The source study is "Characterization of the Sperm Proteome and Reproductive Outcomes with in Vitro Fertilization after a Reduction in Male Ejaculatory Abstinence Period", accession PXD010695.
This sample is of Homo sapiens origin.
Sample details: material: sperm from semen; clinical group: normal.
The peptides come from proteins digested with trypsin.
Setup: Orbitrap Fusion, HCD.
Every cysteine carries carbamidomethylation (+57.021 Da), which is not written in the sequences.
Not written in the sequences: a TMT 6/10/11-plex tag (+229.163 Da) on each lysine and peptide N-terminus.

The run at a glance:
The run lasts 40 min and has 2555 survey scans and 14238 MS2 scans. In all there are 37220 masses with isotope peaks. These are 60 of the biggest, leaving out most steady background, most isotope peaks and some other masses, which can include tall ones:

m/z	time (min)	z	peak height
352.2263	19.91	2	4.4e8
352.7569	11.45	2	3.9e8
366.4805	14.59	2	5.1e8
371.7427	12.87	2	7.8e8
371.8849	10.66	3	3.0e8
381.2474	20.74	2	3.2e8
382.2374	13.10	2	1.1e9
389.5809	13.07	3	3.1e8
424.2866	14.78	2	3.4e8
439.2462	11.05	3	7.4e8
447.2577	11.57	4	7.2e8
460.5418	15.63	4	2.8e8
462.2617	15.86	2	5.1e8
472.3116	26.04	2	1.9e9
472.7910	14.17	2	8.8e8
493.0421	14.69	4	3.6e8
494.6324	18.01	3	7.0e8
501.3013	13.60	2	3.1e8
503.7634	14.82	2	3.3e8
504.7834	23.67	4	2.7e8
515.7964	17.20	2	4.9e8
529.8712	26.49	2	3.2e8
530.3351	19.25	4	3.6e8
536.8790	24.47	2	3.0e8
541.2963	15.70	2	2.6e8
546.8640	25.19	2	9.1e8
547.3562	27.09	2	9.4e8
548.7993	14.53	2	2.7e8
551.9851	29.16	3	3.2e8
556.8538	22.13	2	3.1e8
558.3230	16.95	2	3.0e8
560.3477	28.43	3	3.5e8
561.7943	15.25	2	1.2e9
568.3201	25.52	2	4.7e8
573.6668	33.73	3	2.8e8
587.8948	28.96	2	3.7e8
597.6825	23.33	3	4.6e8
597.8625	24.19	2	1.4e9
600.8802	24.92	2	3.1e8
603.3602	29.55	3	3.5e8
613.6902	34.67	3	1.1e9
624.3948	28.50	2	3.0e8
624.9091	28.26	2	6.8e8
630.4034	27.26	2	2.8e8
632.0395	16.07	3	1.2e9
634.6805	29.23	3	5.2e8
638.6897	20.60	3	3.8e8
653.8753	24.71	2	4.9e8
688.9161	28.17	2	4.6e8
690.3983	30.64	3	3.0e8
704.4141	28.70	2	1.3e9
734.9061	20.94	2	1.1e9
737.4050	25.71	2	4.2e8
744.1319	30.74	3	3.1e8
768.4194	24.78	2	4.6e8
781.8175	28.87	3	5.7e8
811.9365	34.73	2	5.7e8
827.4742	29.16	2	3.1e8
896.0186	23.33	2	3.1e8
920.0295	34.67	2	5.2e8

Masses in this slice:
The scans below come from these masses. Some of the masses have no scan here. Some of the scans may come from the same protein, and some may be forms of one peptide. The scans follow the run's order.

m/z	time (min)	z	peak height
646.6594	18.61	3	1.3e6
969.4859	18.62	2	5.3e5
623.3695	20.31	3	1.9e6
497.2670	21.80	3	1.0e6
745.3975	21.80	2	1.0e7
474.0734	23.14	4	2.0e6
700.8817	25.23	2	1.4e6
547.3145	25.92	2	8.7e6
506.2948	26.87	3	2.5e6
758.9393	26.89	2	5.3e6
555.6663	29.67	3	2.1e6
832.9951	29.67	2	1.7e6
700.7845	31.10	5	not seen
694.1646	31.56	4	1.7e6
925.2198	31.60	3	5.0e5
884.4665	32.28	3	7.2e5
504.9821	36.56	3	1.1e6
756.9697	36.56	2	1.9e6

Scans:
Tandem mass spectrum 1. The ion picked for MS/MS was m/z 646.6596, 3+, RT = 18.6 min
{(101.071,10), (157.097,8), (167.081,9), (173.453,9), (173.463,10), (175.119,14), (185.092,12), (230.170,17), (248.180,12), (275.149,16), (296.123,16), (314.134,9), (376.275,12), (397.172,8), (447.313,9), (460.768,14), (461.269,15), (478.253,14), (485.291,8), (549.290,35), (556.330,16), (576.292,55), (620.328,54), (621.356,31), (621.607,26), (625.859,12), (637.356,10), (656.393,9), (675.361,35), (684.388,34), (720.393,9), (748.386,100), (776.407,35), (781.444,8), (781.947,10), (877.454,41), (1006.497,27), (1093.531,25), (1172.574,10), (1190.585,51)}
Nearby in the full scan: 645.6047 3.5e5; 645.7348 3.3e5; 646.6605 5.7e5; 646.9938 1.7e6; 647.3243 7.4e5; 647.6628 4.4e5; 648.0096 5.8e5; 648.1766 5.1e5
Peak annotations: Q immonium at 101.071; int. VG at 157.097; int. PS-H2O at 167.081; y1 at 175.119; int. PS at 185.092; intact tag at 230.170; int. PSE-H2O at 296.123; int. PSE at 314.134; b2 at 478.253; b3-CH4SO at 485.291; b3 at 549.290; b4-CH4SO at 556.330; y5 at 576.292; b4 at 620.328; y6 at 675.361; b5-CH4SO at 684.388; a5 at 720.393; b5 at 748.386; y7 at 776.407; b6-CH4SO at 781.444; y8 at 877.454; y9 at 1006.497; y10 at 1093.531; y11-H2O at 1172.574; y11 at 1190.585
Best candidate: M[Oxidation]TAAQPSETTVGNMVR
Confidence in the match: 99%
Other candidates: none
Source protein: Translation initiation factor eIF2B subunit beta (EIF2B2, P49770)

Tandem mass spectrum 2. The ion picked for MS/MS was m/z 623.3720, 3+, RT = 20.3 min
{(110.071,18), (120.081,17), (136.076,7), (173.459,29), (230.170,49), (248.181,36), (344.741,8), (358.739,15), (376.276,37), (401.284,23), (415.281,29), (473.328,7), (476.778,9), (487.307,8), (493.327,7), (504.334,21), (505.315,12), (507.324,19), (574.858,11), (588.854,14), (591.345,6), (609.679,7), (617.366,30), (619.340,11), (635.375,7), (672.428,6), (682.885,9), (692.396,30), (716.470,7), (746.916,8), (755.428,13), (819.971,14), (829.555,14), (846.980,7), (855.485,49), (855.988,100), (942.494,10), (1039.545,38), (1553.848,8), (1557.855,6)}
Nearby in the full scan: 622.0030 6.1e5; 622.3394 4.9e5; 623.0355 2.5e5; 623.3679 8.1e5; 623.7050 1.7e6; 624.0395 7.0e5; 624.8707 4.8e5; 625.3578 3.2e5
Peak annotations: Y immonium at 136.076; intact tag at 230.170; b2++ at 358.739; y1 at 376.276; b3++ at 415.281; y2-NH3 at 487.307; y2 at 504.334; b5++ at 507.324; b6++ at 588.854; b7++ at 617.366; y3 at 635.375; b8++ at 682.885; y4 at 692.396; b2 at 716.470; b9++ at 746.916; b3 at 829.555; y6 at 942.494; y7 at 1039.545
Best candidate: EKLPSYGMQK
Confidence in the match: 99%
Other candidates: none
Source protein: ATP-dependent DNA/RNA helicase DHX36 (DHX36, Q9H2U1)

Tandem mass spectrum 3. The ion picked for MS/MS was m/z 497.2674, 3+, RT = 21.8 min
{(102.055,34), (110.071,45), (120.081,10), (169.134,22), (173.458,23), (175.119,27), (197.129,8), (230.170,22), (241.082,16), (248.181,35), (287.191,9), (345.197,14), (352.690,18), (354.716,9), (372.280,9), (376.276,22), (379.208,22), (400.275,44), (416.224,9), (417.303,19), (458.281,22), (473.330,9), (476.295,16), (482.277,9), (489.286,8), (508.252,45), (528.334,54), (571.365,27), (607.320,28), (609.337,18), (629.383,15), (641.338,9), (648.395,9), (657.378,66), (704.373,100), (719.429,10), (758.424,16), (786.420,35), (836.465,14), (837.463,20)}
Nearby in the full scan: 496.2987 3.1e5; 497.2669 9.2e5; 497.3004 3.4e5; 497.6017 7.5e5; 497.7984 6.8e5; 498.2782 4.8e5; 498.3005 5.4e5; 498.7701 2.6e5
Peak annotations: E immonium at 102.055; F immonium at 120.081; int. PV-CO at 169.134; y1 at 175.119; int. PV at 197.129; intact tag at 230.170; b1 at 287.191; y6++ at 352.690; a2 at 372.280; y3 at 379.208; b2 at 400.275; y4 at 508.252; b3 at 528.334; y5 at 607.320; a4 at 629.383; b4 at 657.378; y6 at 704.373; a5 at 758.424; b5 at 786.420
Best candidate: GLQEEPVEGFR
Confidence in the match: 99%
Other candidates: none
Source protein: Ubiquitin-conjugating enzyme E2 R1 (CDC34, P49427)

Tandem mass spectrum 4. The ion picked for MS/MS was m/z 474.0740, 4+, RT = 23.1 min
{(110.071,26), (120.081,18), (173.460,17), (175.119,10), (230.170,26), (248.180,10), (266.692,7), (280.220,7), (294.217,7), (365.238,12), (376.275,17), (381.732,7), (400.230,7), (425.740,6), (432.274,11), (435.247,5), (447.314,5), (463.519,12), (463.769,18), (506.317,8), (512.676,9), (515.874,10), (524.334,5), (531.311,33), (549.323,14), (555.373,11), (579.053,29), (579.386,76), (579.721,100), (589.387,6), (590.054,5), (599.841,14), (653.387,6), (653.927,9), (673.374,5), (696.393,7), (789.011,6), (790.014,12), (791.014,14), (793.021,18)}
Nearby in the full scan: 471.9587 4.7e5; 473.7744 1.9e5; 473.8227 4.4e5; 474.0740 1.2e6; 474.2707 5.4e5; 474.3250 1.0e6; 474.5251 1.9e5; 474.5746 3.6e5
Peak annotations: F immonium at 120.081; intact tag at 230.170; b1++ at 294.217; y1 at 376.275; b3++ at 432.274; y5++ at 515.874; b5++ at 524.334; y7++ at 653.927
Best candidate: KFEALIKK
Confidence in the match: 90%
Other candidates: none
Source protein: Sperm flagellar protein 2 (SPEF2, Q9C093)

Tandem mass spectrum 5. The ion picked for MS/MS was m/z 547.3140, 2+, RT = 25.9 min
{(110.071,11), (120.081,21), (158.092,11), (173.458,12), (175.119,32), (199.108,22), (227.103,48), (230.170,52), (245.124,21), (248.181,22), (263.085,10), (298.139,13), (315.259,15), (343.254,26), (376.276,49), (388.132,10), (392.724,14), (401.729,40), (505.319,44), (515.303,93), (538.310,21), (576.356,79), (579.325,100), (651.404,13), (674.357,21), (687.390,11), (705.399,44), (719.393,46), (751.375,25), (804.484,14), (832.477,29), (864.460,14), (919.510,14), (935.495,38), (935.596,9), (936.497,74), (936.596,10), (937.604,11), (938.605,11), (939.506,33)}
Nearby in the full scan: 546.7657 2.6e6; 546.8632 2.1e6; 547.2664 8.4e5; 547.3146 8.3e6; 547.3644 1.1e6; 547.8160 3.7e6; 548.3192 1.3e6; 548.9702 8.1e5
Peak annotations: F immonium at 120.081; y1-NH3 at 158.092; y1 at 175.119; intact tag at 230.170; y2-NH3 at 245.124; a1 at 315.259; b1 at 343.254; b3 at 515.303; prec-H2O++ at 538.310; y5 at 579.325; b5 at 719.393; y7 at 751.375; a6 at 804.484; b6 at 832.477; b7 at 919.510
Best candidate: LGDFGLSR
Confidence in the match: 98%
Other candidates: none
Source protein: Focal adhesion kinase 1 (PTK2, Q05397) (or a close relative)

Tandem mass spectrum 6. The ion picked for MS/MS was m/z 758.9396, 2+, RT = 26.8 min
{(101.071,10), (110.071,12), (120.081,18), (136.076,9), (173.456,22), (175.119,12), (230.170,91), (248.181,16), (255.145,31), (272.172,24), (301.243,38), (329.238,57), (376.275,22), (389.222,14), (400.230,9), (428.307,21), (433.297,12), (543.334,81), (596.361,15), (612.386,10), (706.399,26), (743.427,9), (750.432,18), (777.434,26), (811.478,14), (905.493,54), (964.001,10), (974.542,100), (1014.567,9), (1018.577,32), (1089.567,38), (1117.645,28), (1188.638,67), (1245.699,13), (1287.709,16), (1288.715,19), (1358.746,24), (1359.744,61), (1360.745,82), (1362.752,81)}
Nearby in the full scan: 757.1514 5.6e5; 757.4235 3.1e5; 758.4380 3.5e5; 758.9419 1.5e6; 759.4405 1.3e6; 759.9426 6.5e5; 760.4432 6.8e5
Peak annotations: Q immonium at 101.071; Y immonium at 136.076; y1 at 175.119; intact tag at 230.170; y2-NH3 at 255.145; y2 at 272.172; a1 at 301.243; b1 at 329.238; y3 at 400.230; b2 at 428.307; b3 at 543.334; y5 at 612.386; b4 at 706.399; prec-NH3++ at 750.432; b5 at 777.434; y7 at 811.478; b6 at 905.493; y8 at 974.542; b7 at 1018.577; y9 at 1089.567; b8 at 1117.645; y10 at 1188.638; b9 at 1245.699
Best candidate: VVDYAQLVQPR
Confidence in the match: 99%
Other candidates: none
Source protein: Adenylate kinase 9 (AK9, Q5TCS8)

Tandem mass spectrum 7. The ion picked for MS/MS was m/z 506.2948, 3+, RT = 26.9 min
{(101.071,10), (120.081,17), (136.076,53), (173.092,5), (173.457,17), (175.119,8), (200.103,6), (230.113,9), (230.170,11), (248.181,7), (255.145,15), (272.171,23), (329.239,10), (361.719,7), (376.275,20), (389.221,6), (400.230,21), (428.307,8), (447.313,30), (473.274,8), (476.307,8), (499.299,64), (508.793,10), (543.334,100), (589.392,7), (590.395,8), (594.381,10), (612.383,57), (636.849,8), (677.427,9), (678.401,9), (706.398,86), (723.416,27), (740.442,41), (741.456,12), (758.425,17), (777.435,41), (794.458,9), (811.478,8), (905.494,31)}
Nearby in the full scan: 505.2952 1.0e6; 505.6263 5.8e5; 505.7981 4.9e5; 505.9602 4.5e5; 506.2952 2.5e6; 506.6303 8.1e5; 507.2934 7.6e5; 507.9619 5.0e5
Same neutral mass as scan 6, in a different charge state and at about the same time. Recurring here: scan 6's b4, b5, b6, y1, y2, y3, y5 and y7.
Peak annotations: Q immonium at 101.071; Y immonium at 136.076; y1 at 175.119; int. AQ at 200.103; intact tag at 230.170; y2-NH3 at 255.145; y2 at 272.171; b1 at 329.239; y3 at 400.230; b2 at 428.307; y4 at 499.299; b3 at 543.334; y5 at 612.383; a4 at 678.401; b4 at 706.398; y6-NH3 at 723.416; y6 at 740.442; b5 at 777.435; y7-NH3 at 794.458; y7 at 811.478; b6 at 905.494
Best candidate: VVDYAQLVQPR
Confidence in the match: 99%
Other candidates: none
Source protein: Adenylate kinase 9 (AK9, Q5TCS8)

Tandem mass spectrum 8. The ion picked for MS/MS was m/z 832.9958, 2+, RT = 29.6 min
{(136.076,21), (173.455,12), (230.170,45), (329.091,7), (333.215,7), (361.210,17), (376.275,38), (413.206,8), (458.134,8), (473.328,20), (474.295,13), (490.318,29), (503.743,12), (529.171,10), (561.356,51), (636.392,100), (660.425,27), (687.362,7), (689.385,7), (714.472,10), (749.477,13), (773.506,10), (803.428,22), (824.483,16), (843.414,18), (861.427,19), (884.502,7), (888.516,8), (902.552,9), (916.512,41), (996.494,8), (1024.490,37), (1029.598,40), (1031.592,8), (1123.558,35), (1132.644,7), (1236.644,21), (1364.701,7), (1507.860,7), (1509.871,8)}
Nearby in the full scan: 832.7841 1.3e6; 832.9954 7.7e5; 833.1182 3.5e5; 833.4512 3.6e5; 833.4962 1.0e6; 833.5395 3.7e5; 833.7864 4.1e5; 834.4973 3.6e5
Peak annotations: Y immonium at 136.076; intact tag at 230.170; a1 at 333.215; b1 at 361.210; y1 at 376.275; b2 at 474.295; y3 at 636.392; b4 at 689.385; y4 at 749.477; b5 at 803.428; prec-NH3++ at 824.483; a6 at 888.516; b6 at 916.512; b7 at 1029.598
Best candidate: MLTNNLIPYK
Confidence in the match: 99%
Other candidates: none
Source protein: Sperm flagellar protein 2 (SPEF2, Q9C093)
Further peaks fit a co-eluting peptide: QGGSQSSYVLQTEELVANK (3+), giving y2 at 490.318; y3 at 561.356; y4 at 660.425; b5 at 687.362; y5 at 773.506; b7 at 861.427; y6 at 902.552; b8 at 1024.490; y7 at 1031.592; b9 at 1123.558; y8 at 1132.644; b10 at 1236.644; b11 at 1364.701

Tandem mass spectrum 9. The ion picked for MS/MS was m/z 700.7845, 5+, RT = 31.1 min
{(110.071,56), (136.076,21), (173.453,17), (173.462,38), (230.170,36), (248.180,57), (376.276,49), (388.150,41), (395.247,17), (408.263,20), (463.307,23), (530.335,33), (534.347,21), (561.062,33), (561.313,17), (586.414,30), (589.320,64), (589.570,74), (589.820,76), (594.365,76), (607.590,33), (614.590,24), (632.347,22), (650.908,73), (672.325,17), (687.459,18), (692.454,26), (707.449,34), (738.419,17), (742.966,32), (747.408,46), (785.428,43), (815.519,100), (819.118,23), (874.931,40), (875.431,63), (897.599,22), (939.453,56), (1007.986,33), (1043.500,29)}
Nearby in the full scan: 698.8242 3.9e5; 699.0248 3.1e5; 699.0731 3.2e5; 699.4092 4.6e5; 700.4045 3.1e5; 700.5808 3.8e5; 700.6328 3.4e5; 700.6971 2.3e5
Peak annotations: H immonium at 110.071; Y immonium at 136.076; intact tag at 230.170; b5++ at 530.335; b6++ at 594.365; b7++ at 650.908; y16+++ at 672.325; b8++ at 707.449; b9++ at 742.966; y14++ at 874.931; y14++ 13C at 875.431; y15++ at 939.453; y16++ at 1007.986; y17++ at 1043.500
Best candidate: KLLMDQLIAHEAQEEAYREEQLINR isolated at M+1
Confidence in the match: 90%
Other candidates: none
Source protein: Sperm flagellar protein 2 (SPEF2, Q9C093)

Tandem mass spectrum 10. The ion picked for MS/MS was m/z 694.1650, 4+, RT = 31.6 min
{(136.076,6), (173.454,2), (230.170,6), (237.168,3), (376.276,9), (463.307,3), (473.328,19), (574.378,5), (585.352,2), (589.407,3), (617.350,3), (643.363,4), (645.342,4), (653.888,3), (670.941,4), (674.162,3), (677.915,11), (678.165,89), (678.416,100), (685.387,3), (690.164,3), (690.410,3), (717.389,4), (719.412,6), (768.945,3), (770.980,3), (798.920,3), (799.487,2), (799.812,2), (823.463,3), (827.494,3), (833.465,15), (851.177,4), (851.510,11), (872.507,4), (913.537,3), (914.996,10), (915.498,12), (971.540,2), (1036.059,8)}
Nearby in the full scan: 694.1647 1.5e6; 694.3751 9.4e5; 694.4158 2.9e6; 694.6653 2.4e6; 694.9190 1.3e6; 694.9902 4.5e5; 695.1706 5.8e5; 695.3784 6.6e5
Peak annotations: Y immonium at 136.076; intact tag at 230.170; y1 at 376.276; y6++ at 589.407; b6++ at 617.350; y7++ at 670.941; prec-CH4SO++++ at 678.165; prec-CH4SO++++ 13C at 678.416; b8++ at 717.389; y9++ at 770.980; b9++ at 798.920; y14+++ at 799.812
Best candidate: M[Oxidation]KQELEAEYLAIFKK
Confidence in the match: 90%
Other candidates: none
Source protein: Sorting nexin-6 (SNX6, Q9UNH7) (or a close relative)

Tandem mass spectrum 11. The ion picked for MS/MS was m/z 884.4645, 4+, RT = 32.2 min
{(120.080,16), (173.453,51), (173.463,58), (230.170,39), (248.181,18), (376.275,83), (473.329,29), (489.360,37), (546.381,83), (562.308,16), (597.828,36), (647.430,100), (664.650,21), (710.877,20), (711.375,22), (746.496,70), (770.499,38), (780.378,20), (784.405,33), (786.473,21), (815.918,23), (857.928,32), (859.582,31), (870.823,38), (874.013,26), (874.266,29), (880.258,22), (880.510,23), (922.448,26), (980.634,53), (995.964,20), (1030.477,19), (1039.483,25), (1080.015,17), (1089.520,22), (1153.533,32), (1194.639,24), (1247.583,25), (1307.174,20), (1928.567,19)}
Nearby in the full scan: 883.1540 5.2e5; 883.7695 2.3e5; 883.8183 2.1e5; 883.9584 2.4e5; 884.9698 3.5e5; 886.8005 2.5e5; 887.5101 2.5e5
Peak annotations: F immonium at 120.080; intact tag at 230.170; y1 at 376.275; y2 at 489.360; y3 at 546.381; b8++ at 562.308; b9++ at 597.828; y4 at 647.430; b11++ at 710.877; b11++ 13C at 711.375; y5 at 746.496; b12++ at 784.405; b5 at 786.473; b13++ at 857.928; y6 at 859.582; b14++ at 922.448; b15++ at 995.964; b16-H2O++ at 1030.477; b16++ at 1039.483; b17-H2O++ at 1080.015; b18++ at 1153.533; b9 at 1194.639
Best candidate: QFAPIHAEAPEFM[Oxidation]EM[Oxidation]SVEQEILVTGIK
Confidence in the match: 99%
Other candidates: none
Source protein: ATP synthase F(1) complex subunit beta, mitochondrial (ATP5F1B, P06576)

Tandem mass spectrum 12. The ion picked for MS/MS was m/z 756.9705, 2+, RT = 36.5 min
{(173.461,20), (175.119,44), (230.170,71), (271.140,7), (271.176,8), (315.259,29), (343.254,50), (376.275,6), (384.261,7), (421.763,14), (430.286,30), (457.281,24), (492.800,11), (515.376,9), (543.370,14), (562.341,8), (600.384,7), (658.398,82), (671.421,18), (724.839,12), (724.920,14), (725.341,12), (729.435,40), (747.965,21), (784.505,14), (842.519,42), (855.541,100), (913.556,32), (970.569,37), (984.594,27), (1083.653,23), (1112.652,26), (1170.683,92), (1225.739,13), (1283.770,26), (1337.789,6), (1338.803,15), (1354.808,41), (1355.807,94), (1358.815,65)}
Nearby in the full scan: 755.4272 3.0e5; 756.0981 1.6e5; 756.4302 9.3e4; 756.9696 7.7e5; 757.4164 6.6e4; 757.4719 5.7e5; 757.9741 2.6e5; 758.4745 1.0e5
Peak annotations: y1 at 175.119; intact tag at 230.170; int. AAQ at 271.140; y2-NH3 at 271.176; a1 at 315.259; b1 at 343.254; y3-NH3 at 384.261; b2 at 430.286; a3 at 515.376; b3 at 543.370; y5 at 600.384; b4 at 658.398; y6 at 671.421; b5 at 729.435; prec-H2O++ at 747.965; y7 at 784.505; b6 at 842.519; y8 at 855.541; b7 at 913.556; y9 at 970.569; b8 at 984.594; y10 at 1083.653; b9 at 1112.652; y11 at 1170.683; b10 at 1225.739
Best candidate: LSIDAIAAQLLR
Confidence in the match: 99%
Other candidates: none
Source protein: RAB11-binding protein RELCH (RELCH, Q9P260)

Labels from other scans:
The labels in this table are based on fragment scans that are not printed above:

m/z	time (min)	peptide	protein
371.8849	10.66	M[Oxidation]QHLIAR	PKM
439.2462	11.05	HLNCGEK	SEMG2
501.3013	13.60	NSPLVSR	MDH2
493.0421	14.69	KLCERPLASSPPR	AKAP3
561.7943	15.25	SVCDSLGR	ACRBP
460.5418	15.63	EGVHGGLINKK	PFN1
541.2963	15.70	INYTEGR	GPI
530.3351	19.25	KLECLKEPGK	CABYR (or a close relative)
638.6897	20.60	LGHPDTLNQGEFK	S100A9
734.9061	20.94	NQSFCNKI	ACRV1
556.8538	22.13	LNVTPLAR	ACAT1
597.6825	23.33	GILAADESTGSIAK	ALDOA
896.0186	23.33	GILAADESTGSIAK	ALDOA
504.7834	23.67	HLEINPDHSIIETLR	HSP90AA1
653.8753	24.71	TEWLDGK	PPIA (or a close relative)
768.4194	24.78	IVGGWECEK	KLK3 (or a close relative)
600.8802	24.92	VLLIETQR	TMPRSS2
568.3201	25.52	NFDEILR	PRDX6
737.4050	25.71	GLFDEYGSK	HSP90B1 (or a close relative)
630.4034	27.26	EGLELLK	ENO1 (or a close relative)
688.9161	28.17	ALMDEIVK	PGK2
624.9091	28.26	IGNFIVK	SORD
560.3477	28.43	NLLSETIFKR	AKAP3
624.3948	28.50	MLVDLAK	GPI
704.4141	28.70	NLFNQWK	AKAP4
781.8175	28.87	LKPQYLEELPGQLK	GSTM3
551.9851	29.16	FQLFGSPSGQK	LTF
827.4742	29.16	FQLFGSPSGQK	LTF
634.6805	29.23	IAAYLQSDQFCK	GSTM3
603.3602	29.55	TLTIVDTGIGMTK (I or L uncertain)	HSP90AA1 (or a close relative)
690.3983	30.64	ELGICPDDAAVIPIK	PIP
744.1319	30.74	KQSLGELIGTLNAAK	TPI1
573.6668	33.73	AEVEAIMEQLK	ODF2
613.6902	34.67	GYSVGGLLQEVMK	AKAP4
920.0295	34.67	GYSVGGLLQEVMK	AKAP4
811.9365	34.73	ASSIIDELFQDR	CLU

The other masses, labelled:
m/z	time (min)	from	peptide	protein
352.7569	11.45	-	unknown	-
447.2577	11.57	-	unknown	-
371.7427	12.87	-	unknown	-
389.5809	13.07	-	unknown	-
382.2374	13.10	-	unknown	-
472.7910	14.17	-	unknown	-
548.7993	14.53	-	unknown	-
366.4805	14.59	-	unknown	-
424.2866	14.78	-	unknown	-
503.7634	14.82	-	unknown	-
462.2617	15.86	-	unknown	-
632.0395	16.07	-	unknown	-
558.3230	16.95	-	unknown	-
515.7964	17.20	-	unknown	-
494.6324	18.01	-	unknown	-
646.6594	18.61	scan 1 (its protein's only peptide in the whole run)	M[Oxidation]TAAQPSETTVGNMVR	EIF2B2 (rests on one peptide)
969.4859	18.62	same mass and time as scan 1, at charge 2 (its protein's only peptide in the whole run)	M[Oxidation]TAAQPSETTVGNMVR	EIF2B2 (rests on one peptide)
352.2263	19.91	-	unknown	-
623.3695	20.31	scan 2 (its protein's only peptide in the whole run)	EKLPSYGMQK	DHX36 (rests on one peptide)
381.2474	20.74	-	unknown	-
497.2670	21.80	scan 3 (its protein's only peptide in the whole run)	GLQEEPVEGFR	CDC34 (rests on one peptide)
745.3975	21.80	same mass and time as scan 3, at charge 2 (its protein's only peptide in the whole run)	GLQEEPVEGFR	CDC34 (rests on one peptide)
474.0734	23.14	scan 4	KFEALIKK	SPEF2
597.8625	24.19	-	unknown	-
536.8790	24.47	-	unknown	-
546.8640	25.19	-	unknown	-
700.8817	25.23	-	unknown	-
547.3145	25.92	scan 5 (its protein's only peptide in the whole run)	LGDFGLSR	PTK2 (or a close relative) (rests on one peptide)
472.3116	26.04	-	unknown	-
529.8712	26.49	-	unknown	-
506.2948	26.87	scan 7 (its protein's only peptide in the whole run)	VVDYAQLVQPR	AK9 (rests on one peptide)
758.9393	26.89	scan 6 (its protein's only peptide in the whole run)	VVDYAQLVQPR	AK9 (rests on one peptide)
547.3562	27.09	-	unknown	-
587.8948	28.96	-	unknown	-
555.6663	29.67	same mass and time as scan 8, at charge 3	MLTNNLIPYK	SPEF2
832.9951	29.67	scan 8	MLTNNLIPYK	SPEF2
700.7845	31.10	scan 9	KLLMDQLIAHEAQEEAYREEQLINR isolated at M+1	SPEF2
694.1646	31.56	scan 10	M[Oxidation]KQELEAEYLAIFKK	SNX6 (or a close relative)
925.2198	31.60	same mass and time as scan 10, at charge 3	M[Oxidation]KQELEAEYLAIFKK	SNX6 (or a close relative)
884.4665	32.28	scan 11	QFAPIHAEAPEFM[Oxidation]EM[Oxidation]SVEQEILVTGIK	ATP5F1B
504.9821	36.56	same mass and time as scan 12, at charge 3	LSIDAIAAQLLR	RELCH
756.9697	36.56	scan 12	LSIDAIAAQLLR	RELCH

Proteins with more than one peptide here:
- Scans 4, 8 and 9: 3 peptides of Sperm flagellar protein 2 (SPEF2, Q9C093). These scans cover residues 250-257, 313-337 and 448-457 of its 1822 residues.